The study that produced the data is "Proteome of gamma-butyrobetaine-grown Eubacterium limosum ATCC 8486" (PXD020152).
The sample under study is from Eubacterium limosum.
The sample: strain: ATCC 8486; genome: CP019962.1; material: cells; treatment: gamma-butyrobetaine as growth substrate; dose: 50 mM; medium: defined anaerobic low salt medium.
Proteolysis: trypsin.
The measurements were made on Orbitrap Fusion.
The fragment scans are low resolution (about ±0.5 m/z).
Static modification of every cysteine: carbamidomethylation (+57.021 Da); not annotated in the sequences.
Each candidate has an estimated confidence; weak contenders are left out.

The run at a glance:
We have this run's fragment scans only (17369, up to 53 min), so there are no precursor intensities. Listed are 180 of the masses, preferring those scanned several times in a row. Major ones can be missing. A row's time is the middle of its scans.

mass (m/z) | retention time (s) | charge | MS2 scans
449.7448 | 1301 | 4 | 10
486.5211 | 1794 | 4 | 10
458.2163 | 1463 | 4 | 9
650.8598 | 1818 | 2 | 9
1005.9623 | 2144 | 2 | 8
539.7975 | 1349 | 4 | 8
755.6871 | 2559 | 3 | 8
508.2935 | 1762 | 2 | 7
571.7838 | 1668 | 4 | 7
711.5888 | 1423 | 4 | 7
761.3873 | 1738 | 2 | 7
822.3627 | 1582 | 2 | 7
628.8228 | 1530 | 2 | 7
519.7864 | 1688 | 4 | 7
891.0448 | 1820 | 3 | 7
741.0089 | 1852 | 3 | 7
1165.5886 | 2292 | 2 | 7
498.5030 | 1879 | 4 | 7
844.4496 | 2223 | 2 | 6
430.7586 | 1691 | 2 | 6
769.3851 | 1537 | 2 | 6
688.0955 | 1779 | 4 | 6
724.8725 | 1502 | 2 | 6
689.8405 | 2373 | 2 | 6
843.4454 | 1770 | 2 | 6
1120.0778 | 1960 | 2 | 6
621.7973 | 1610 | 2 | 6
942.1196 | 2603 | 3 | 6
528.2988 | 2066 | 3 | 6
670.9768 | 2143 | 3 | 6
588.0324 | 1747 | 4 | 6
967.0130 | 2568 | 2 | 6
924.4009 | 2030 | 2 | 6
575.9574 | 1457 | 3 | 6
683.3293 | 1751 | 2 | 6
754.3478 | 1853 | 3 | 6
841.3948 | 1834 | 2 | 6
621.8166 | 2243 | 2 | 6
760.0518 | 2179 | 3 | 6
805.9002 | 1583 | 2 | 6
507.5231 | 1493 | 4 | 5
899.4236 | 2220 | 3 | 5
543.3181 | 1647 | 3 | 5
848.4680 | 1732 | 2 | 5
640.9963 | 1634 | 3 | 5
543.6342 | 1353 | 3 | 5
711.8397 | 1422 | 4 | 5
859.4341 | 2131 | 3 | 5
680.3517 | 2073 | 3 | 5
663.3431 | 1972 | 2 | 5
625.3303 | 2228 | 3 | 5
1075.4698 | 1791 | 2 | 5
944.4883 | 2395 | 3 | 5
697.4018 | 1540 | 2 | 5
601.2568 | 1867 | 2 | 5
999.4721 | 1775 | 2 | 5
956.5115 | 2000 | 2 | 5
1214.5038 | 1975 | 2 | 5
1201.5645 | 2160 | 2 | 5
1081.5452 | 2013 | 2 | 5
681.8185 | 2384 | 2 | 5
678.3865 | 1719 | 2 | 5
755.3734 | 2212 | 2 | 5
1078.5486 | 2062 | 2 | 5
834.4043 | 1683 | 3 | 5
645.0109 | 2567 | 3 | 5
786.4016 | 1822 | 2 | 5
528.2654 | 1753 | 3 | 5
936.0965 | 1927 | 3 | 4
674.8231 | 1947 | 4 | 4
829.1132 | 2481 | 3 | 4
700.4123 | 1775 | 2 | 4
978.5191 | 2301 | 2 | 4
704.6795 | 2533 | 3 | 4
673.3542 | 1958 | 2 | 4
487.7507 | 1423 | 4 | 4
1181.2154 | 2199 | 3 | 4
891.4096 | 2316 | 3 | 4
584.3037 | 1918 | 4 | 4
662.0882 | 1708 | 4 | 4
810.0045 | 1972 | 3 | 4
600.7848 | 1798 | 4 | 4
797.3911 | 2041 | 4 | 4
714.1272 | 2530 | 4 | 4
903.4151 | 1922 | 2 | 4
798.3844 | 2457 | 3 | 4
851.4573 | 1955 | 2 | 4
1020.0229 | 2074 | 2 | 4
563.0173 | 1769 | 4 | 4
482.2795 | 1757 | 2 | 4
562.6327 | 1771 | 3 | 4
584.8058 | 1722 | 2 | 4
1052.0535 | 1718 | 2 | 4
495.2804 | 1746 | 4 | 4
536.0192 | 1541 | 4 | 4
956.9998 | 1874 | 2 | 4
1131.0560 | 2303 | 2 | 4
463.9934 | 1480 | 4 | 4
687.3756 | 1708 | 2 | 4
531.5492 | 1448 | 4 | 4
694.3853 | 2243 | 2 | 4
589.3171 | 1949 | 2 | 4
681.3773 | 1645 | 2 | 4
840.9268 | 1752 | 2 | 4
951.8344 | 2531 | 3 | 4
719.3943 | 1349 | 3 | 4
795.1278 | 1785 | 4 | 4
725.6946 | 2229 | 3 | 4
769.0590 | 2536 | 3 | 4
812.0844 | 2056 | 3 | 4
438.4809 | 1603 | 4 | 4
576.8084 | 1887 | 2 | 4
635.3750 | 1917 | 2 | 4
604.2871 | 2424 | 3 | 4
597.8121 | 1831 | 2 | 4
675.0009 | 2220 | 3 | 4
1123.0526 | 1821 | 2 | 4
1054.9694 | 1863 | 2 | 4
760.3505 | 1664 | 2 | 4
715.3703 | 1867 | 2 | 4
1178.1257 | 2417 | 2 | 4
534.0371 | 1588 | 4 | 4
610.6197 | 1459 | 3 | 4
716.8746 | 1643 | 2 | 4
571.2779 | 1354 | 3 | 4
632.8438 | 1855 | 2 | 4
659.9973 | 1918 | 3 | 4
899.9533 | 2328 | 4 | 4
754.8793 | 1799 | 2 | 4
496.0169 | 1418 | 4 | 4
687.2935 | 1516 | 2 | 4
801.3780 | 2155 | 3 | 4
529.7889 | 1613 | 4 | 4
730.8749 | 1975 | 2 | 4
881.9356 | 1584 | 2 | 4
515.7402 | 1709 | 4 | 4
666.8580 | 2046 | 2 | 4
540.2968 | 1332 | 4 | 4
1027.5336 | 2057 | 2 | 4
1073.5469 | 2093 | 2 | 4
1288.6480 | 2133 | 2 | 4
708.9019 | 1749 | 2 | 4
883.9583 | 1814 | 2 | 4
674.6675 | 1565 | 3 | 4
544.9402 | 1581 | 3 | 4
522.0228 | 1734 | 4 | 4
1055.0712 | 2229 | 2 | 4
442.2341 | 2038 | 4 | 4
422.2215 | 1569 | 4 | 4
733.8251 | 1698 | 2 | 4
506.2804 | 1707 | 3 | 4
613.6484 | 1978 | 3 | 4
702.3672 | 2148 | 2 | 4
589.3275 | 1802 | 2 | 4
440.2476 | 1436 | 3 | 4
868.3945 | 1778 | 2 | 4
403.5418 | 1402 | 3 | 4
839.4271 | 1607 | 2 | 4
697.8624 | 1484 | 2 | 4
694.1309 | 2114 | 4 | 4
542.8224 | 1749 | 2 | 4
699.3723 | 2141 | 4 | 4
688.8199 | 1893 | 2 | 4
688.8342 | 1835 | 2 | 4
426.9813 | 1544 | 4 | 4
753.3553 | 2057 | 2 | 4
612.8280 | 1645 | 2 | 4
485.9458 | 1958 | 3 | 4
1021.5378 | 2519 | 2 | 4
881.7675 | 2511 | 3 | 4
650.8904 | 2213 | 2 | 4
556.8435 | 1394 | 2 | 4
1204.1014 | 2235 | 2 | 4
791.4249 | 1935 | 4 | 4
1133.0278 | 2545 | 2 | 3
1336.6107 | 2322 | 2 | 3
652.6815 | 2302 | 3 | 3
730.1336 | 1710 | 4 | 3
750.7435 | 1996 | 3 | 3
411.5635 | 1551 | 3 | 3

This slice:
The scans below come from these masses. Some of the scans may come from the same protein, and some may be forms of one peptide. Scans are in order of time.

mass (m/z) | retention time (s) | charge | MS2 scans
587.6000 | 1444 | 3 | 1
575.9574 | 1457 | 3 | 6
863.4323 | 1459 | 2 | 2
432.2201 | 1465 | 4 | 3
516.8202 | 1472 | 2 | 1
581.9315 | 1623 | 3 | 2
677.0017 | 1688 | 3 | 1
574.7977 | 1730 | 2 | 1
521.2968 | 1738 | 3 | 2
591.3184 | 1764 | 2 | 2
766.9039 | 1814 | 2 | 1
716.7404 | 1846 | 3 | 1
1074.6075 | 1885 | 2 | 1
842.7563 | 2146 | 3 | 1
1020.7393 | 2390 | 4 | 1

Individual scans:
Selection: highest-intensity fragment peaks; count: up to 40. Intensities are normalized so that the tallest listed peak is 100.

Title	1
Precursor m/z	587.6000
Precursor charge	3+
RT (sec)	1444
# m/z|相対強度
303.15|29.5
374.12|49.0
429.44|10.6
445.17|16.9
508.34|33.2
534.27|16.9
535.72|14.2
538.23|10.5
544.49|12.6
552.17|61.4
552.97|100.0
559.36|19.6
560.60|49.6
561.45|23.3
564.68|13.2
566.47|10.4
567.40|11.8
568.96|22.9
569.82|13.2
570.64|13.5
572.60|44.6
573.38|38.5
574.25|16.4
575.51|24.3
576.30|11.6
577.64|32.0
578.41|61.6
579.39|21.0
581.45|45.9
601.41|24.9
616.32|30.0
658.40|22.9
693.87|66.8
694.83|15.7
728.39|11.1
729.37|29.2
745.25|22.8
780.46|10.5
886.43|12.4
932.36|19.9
Proposed sequence: M(+15.99)EMHIDIEEGNAAGAR at M+1
Estimated confidence: low, 50%
Lower-ranked matches: MEM(+15.99)HIDIEEGNAAGAR at M+1, low, 50%
The site of the modification is ambiguous.
Protein: Phosphate propanoyltransferase (B2M23_09570, A0A0U2MGY7)
Peak assignments, assuming the first: 693.87 = b12++ | 552.17 = y11++ | 374.12 = y4+ | 581.45 = precursor-H2O+++ | 572.60 = b9++ | 508.34 = b8++ | 616.32 = y7+ | 303.15 = y3+ | 729.37 = b13++ | 601.41 = b10++ | 658.40 = b11++ or b5+ | 745.25 = y8+ | 559.36 = y6+ | 445.17 = y5+ | 886.43 = b7+

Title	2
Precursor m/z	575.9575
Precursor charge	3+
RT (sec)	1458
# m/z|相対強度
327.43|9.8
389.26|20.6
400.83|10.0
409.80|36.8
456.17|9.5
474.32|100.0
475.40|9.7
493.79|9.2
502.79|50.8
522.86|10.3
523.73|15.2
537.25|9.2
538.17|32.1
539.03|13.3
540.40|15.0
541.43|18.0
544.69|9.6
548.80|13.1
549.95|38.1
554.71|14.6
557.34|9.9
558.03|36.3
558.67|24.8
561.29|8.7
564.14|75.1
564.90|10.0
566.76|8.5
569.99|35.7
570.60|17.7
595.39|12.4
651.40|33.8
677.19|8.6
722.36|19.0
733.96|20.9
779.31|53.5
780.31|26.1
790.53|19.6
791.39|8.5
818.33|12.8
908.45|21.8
Proposed sequence: HIHLSTEEGANYNLK
Estimated confidence: high, 99%
Lower-ranked matches: none found
Protein: Phosphate propanoyltransferase (B2M23_09570, A0A0U2MGY7)
Peak assignments: 474.32 = b8++ | 779.31 = y7+ | 502.79 = b9++ | 409.80 = b7++ | 651.40 = y5+ | 538.17 = b10++ | 780.31 = y7+ 13C | 908.45 = y8+ | 733.96 = b13++ | 790.53 = b14++ | 722.36 = y6+ | 818.33 = b7+ | 595.39 = b11++ | 400.83 = b7-H2O++ | 537.25 = y4+ | 493.79 = b9-H2O++ | 677.19 = b12++

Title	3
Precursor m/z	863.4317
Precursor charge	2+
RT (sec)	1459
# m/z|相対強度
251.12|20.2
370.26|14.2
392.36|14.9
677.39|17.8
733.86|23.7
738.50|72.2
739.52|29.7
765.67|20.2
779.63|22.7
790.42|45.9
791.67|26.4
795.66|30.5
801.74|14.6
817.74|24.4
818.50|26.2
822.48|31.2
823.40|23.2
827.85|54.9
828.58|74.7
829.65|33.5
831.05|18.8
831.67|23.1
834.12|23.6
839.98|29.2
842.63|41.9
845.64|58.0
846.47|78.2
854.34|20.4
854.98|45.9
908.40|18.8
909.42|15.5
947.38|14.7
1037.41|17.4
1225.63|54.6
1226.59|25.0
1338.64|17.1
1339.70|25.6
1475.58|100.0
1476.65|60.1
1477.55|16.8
Same neutral mass as scan 2, in a different charge state and at about the same time. Shared peaks include scan 2's b7+, b13++, y7+ and y8+.
Proposed sequence: HIHLSTEEGANYNLK
Estimated confidence: high, 99%
Lower-ranked matches: none found
Protein: Phosphate propanoyltransferase (B2M23_09570, A0A0U2MGY7)
Peak assignments: 1475.58 = y13+ | 738.50 = y13++ | 1476.65 = y13+ 13C | 1225.63 = y11+ | 818.50 = b7+ | 1226.59 = y11+ 13C | 733.86 = b13++ | 779.63 = y7+ | 854.34 = precursor-H2O++ | 251.12 = b2+ | 908.40 = y8+ | 1037.41 = y9+ | 1338.64 = y12+ | 947.38 = b8+ | 370.26 = b3-H2O+

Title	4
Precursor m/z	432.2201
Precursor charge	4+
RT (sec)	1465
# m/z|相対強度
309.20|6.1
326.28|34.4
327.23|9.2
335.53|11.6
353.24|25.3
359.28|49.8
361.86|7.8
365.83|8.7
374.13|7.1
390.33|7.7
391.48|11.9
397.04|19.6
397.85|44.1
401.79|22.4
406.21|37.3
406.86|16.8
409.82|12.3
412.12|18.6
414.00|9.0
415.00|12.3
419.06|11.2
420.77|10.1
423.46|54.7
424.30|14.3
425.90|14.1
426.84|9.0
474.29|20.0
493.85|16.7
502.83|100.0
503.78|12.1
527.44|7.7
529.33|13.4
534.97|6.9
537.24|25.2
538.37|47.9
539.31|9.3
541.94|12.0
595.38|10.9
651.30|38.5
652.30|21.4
Same neutral mass as scan 2, at another charge and at about the same time. Shared peaks include that scan's b7++, b8++, b9++, b10++, b11++, y4+ and y5+.
Proposed sequence: HIHLSTEEGANYNLK
Estimated confidence: high, 99%
Lower-ranked matches: none found
Protein: Phosphate propanoyltransferase (B2M23_09570, A0A0U2MGY7)
Peak assignments: 502.83 = b9++ | 359.28 = b10+++ | 538.37 = b10++ | 651.30 = y5+ | 326.28 = y5++ | 537.24 = y4+ | 652.30 = y5+ 13C | 474.29 = b8++ | 409.82 = b7++ | 595.38 = b11++ | 361.86 = y6++ | 390.33 = y7++ | 527.44 = b14+++ | 374.13 = y3+

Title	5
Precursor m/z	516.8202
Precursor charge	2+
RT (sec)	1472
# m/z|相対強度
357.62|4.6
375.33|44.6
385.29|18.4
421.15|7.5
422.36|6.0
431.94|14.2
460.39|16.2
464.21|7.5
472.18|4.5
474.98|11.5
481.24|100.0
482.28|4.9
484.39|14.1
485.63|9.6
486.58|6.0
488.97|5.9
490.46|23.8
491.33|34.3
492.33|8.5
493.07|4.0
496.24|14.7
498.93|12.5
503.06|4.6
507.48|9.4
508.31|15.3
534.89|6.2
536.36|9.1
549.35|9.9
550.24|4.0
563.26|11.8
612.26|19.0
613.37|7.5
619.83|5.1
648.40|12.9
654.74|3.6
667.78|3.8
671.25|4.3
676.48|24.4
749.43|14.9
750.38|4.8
Proposed sequence: LGIHQVPIR
Estimated confidence: high, 99%
Lower-ranked matches: none found
Protein: Phosphate propanoyltransferase (B2M23_09570, A0A0U2MGY7)
Peak assignments: 375.33 = y6++ | 612.26 = y5+ | 385.29 = y3+ | 460.39 = y8++ | 749.43 = y6+ | 431.94 = y7++ | 484.39 = y4+ | 648.40 = b6+ | 549.35 = b5+ | 613.37 = y5+ 13C | 750.38 = y6+ 13C | 550.24 = b5+ 13C

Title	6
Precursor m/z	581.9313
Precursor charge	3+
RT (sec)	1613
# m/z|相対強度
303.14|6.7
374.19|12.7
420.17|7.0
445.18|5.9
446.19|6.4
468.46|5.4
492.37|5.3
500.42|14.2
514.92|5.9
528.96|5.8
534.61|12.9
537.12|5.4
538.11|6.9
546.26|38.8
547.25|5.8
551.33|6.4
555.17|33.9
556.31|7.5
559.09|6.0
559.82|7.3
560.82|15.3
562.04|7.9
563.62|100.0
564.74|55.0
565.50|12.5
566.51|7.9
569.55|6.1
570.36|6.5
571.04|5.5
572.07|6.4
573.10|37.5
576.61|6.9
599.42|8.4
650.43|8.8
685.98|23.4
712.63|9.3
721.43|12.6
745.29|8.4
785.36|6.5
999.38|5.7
Proposed sequence: MEMHIDIEEGNAAGAR
Estimated confidence: high, 99%
Lower-ranked matches: none found
Protein: Phosphate propanoyltransferase (B2M23_09570, A0A0U2MGY7)
Peak assignments: 685.98 = b12++ | 500.42 = b8++ | 374.19 = y4+ | 721.43 = b13++ | 712.63 = b13-H2O++ or b13-NH3++ | 650.43 = b11++ | 599.42 = y12-H2O++ or y7-NH3+ | 745.29 = y8+ | 303.14 = y3+ | 785.36 = b15++ | 559.09 = y6+ | 445.18 = y5+ | 999.38 = b8+

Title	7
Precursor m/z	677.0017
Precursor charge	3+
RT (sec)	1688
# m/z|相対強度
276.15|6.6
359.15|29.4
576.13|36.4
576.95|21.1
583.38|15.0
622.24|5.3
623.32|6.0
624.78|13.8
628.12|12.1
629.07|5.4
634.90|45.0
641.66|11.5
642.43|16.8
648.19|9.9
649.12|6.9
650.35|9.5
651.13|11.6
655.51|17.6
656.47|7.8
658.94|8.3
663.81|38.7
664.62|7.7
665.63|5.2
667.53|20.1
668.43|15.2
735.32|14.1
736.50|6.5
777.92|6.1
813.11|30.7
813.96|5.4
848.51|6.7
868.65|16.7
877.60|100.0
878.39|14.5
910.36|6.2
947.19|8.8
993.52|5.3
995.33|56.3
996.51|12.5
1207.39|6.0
Proposed sequence: FKEANEAYEVLSDETKR
Estimated confidence: fairly high, 90%
Lower-ranked matches: none found
Protein: Chaperone protein DnaJ (dnaJ, A0AAC9QTW9)
Peak assignments: 877.60 = y15++ | 813.11 = y14++ or b14++ | 655.51 = y11++ | 868.65 = y15-H2O++ or y15-NH3++ | 735.32 = y6+ | 628.12 = y16+++ | 648.19 = y5+ | 947.19 = y8+ | 848.51 = y7+ | 276.15 = b2+ | 736.50 = y6+ 13C

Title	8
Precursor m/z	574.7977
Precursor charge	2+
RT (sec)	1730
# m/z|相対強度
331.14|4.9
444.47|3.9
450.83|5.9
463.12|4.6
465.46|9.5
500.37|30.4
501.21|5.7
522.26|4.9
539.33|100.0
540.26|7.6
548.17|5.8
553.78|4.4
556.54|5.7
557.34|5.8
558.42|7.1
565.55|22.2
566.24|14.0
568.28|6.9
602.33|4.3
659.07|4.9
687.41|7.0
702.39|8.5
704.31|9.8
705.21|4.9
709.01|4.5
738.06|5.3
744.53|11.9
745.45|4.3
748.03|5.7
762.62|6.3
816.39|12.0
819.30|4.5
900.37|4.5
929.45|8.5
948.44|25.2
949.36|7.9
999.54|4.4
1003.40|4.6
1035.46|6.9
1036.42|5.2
Proposed sequence: ISDMEEIIAK
Estimated confidence: high, 99%
Lower-ranked matches: none found
Protein: Methionine gamma-lyase family protein (B2M23_19815, A0AAC9QZ82)
Peak assignments: 948.44 = y8+ | 565.55 = precursor-H2O++ | 816.39 = y7-NH3+ | 702.39 = y6+ | 949.36 = y8+ 13C | 1035.46 = y9+ | 548.17 = a5+ | 1036.42 = y9+ 13C | 331.14 = y3+ | 444.47 = y4+

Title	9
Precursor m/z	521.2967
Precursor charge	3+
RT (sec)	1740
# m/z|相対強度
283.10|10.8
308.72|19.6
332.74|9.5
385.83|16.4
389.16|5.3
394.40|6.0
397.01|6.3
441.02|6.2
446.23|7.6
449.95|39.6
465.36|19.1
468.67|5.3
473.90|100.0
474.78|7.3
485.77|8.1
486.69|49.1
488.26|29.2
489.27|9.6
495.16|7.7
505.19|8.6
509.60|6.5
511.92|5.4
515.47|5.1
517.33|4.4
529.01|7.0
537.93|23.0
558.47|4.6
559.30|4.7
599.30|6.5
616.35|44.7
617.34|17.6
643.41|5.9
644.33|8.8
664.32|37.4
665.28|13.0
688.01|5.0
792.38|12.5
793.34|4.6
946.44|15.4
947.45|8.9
Proposed sequence: KFLVQPGQFAAVEK
Estimated confidence: high, 99%
Lower-ranked matches: none found
Protein: Phosphate propanoyltransferase (B2M23_09570, A0A0U2MGY7)
Peak assignments: 473.90 = y9++ | 616.35 = b5+ | 449.95 = b8++ | 664.32 = y6+ | 488.26 = b4+ | 537.93 = y10++ | 308.72 = b5++ | 617.34 = b5+ 13C | 385.83 = b7++ | 946.44 = y9+ | 665.28 = y6+ 13C | 792.38 = y7+ | 489.27 = b4+ 13C | 332.74 = y6++ | 947.45 = y9+ 13C | 644.33 = y12++ or b12++ | 446.23 = y4+ | 599.30 = b5-NH3+ | 389.16 = b3+ | 559.30 = b10++ | 793.34 = y7+ 13C | 517.33 = y5+

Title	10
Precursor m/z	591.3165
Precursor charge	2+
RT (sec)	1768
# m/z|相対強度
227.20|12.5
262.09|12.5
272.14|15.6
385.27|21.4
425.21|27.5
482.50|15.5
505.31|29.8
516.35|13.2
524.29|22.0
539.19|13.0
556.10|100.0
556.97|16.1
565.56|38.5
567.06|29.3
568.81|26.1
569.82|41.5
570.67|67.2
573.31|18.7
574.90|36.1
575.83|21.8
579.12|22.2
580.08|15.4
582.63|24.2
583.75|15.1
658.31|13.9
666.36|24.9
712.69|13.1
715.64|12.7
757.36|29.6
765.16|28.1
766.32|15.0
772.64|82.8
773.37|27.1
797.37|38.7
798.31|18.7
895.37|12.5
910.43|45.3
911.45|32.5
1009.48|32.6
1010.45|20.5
Proposed sequence: TAVLMAAVYDK
Estimated confidence: high, 99%
Lower-ranked matches: none found
Protein: Methionine gamma-lyase family protein (B2M23_19815, A0AAC9QZ82)
Peak assignments: 910.43 = y8+ | 797.37 = y7+ | 1009.48 = y9+ | 911.45 = y8+ 13C | 505.31 = y9++ | 757.36 = b8+ | 425.21 = y3+ | 666.36 = y6+ | 524.29 = y4+ | 385.27 = b4+ | 1010.45 = y9+ 13C | 798.31 = y7+ 13C | 272.14 = b3+ | 658.31 = b7+ | 516.35 = b5+ | 262.09 = y2+

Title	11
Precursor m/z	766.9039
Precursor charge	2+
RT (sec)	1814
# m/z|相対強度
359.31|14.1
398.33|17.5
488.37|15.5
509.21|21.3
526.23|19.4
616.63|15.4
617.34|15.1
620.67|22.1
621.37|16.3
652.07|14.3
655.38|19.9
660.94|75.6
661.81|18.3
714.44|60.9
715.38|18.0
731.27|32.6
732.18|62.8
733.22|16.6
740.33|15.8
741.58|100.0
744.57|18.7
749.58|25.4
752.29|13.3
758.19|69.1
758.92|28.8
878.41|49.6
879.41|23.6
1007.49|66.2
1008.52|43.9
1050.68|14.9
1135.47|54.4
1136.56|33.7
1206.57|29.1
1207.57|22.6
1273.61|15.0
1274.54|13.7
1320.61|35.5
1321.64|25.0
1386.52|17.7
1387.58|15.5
Proposed sequence: VINAQEFNEEVLK
Estimated confidence: high, 99%
Lower-ranked matches: none found
Protein: Thioredoxin (B2M23_07655, A0AAC9QTS5)
Peak assignments: 660.94 = y11++ | 758.19 = precursor-H2O++ | 1007.49 = y8+ | 1135.47 = y9+ | 878.41 = y7+ | 1008.52 = y8+ 13C | 1320.61 = y11+ | 1136.56 = y9+ 13C | 731.27 = y6+ | 1206.57 = y10+ | 1321.64 = y11+ 13C | 879.41 = y7+ 13C | 1207.57 = y10+ 13C | 509.21 = b5-NH3+ | 655.38 = b6+ | 526.23 = b5+ | 1386.52 = b12+ | 398.33 = b4+ | 488.37 = y4+ | 1387.58 = b12+ 13C | 617.34 = y5+ | 1273.61 = b11+ | 359.31 = y3+ | 1274.54 = b11+ 13C

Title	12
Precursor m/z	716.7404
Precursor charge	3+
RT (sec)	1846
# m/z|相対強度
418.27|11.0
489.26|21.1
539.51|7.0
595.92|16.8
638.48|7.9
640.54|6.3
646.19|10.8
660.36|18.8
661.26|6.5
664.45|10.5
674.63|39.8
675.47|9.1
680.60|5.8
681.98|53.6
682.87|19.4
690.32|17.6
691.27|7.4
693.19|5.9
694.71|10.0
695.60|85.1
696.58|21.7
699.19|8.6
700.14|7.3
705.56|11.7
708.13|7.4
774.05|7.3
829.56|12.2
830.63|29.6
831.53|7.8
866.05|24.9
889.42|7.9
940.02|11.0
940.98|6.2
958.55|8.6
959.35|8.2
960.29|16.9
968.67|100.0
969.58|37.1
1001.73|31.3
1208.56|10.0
Proposed sequence: VLGPVRPETQLELNIADGVK
Estimated confidence: fairly high, 90%
Lower-ranked matches: none found
Protein: Phosphate propanoyltransferase (B2M23_09570, A0A0U2MGY7)
Peak assignments: 968.67 = y18++ | 1001.73 = b19++ | 830.63 = b15++ or b8-H2O+ | 866.05 = b16++ | 489.26 = y5+ | 660.36 = b12++ | 595.92 = b11++ | 829.56 = y8+ | 940.02 = y17++ | 418.27 = y4+ | 646.19 = y18+++ | 958.55 = y9+ | 708.13 = b13-H2O++ | 774.05 = b14++ | 539.51 = b10++

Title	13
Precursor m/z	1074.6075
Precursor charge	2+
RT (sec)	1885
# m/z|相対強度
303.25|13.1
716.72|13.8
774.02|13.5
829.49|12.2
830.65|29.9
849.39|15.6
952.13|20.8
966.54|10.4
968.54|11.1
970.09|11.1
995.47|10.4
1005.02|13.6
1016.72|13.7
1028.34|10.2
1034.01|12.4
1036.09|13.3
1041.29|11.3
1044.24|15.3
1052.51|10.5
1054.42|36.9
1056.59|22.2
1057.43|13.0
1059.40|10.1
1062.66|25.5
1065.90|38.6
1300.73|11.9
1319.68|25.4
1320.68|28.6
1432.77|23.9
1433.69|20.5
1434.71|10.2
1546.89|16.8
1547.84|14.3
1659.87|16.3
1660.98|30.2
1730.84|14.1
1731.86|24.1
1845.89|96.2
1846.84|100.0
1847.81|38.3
Same neutral mass as scan 12, at another charge. The peaks in common include scan 12's b14++, y8+ and y18++.
Proposed sequence: VLGPVRPETQLELNIADGVK
Estimated confidence: fairly high, 90%
Lower-ranked matches: none found
Protein: Phosphate propanoyltransferase (B2M23_09570, A0A0U2MGY7)
Peak assignments: 1846.84 = b17+ 13C | 1845.89 = b17+ | 1065.90 = precursor-H2O++ | 830.65 = b15++ or b8-H2O+ | 1319.68 = b12+ | 1432.77 = b13+ | 952.13 = b18++ | 1433.69 = b13+ 13C | 1546.89 = b14+ | 1659.87 = b15+ | 1547.84 = b14+ 13C | 1730.84 = b16+ | 774.02 = b14++ | 303.25 = y3+ | 829.49 = y8+ | 1300.73 = y12+ | 968.54 = y18++ | 1059.40 = b10-H2O+

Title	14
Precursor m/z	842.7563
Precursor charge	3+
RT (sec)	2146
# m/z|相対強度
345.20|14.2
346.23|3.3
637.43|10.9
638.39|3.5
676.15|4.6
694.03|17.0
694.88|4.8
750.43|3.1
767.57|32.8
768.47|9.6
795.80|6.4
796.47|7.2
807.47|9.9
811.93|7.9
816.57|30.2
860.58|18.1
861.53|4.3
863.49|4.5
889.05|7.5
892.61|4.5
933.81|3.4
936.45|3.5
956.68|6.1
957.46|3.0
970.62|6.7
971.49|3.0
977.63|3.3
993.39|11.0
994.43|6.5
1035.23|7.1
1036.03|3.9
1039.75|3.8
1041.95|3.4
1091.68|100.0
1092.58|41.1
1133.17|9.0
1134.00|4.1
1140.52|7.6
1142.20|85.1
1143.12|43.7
Proposed sequence: HIHLSQEDLEALFGEGYELTPK
Estimated confidence: fairly high, 90%
Lower-ranked matches: none found
Protein: Phosphate propanoyltransferase (B2M23_09570, A0A0U2MGY7)
Peak assignments: 1091.68 = b19++ | 1142.20 = b20++ | 767.57 = b13++ | 860.58 = b15++ | 694.03 = b12++ | 345.20 = y3+ | 993.39 = y9+ | 637.43 = b11++ | 807.47 = y7+ | 1133.17 = b20-H2O++ | 1140.52 = y10+ | 889.05 = b16++ | 1035.23 = b18++ | 994.43 = y9+ 13C | 795.80 = b14++ | 936.45 = y8+ | 750.43 = y6+

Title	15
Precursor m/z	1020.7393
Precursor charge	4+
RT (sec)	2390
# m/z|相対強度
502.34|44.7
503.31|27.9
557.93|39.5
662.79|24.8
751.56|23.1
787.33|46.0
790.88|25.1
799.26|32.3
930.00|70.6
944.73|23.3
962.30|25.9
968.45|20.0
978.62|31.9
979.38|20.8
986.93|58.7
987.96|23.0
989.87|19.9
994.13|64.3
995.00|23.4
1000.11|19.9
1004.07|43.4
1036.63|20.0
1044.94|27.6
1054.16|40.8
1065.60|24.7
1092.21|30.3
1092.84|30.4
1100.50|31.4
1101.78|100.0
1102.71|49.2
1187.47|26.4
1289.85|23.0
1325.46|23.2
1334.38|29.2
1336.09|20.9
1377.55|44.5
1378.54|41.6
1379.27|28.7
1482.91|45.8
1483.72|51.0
Proposed sequence: N(+0.98)GQLACIVDKETATIDYLTICDDGSPLPMVGDLPEKE at M+1
Estimated confidence: low, 55%
Lower-ranked matches: NGQLACIVDKETATIDYLTICDDGSPLPMVGDLPEKE at M+2, very low, 30%
The extra dalton could be deamidation or an isotope peak.
Protein: Phosphate propanoyltransferase (B2M23_09570, A0A0U2MGY7)
Peak assignments, assuming the first: 930.00 = y17++ | 986.93 = y18++ | 787.33 = y7+ | 502.34 = y4+ | 1004.07 = b18++ | 557.93 = y10++ | 1100.50 = b10+ | 1334.38 = b24++ | 662.79 = y12++

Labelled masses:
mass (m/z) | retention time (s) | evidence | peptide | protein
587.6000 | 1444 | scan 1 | M(+15.99)EMHIDIEEGNAAGAR at M+1 (site uncertain) | Phosphate propanoyltransferase (A0A0U2MGY7)
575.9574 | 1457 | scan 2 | HIHLSTEEGANYNLK | Phosphate propanoyltransferase (A0A0U2MGY7)
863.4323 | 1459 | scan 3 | HIHLSTEEGANYNLK | Phosphate propanoyltransferase (A0A0U2MGY7)
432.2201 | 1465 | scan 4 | HIHLSTEEGANYNLK | Phosphate propanoyltransferase (A0A0U2MGY7)
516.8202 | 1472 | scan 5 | LGIHQVPIR | Phosphate propanoyltransferase (A0A0U2MGY7)
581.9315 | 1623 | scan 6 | MEMHIDIEEGNAAGAR | Phosphate propanoyltransferase (A0A0U2MGY7)
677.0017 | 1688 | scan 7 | FKEANEAYEVLSDETKR | dnaJ
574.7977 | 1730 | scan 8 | ISDMEEIIAK | Methionine gamma-lyase family protein (A0AAC9QZ82)
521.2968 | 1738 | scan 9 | KFLVQPGQFAAVEK | Phosphate propanoyltransferase (A0A0U2MGY7)
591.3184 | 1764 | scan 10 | TAVLMAAVYDK | Methionine gamma-lyase family protein (A0AAC9QZ82)
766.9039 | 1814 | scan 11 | VINAQEFNEEVLK | Thioredoxin (A0AAC9QTS5)
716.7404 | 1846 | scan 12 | VLGPVRPETQLELNIADGVK | Phosphate propanoyltransferase (A0A0U2MGY7)
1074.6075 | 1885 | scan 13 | VLGPVRPETQLELNIADGVK | Phosphate propanoyltransferase (A0A0U2MGY7)
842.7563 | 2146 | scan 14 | HIHLSQEDLEALFGEGYELTPK | Phosphate propanoyltransferase (A0A0U2MGY7)
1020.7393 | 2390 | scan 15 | N(+0.98)GQLACIVDKETATIDYLTICDDGSPLPMVGDLPEKE at M+1 (uncertain) | Phosphate propanoyltransferase (A0A0U2MGY7)

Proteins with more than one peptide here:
- Scans 1, 2, 3, 4, 5, 6, 9, 12, 13, 14 and 15: 7 peptides of Phosphate propanoyltransferase (B2M23_09570, A0A0U2MGY7). These scans cover residues 13-48, 63-91, 123-137 and 167-219 of its 219 residues.
- Scans 8 and 10: 2 peptides of Methionine gamma-lyase family protein (B2M23_19815, A0AAC9QZ82). These scans cover residues 195-204 and 306-316 of its 440 residues.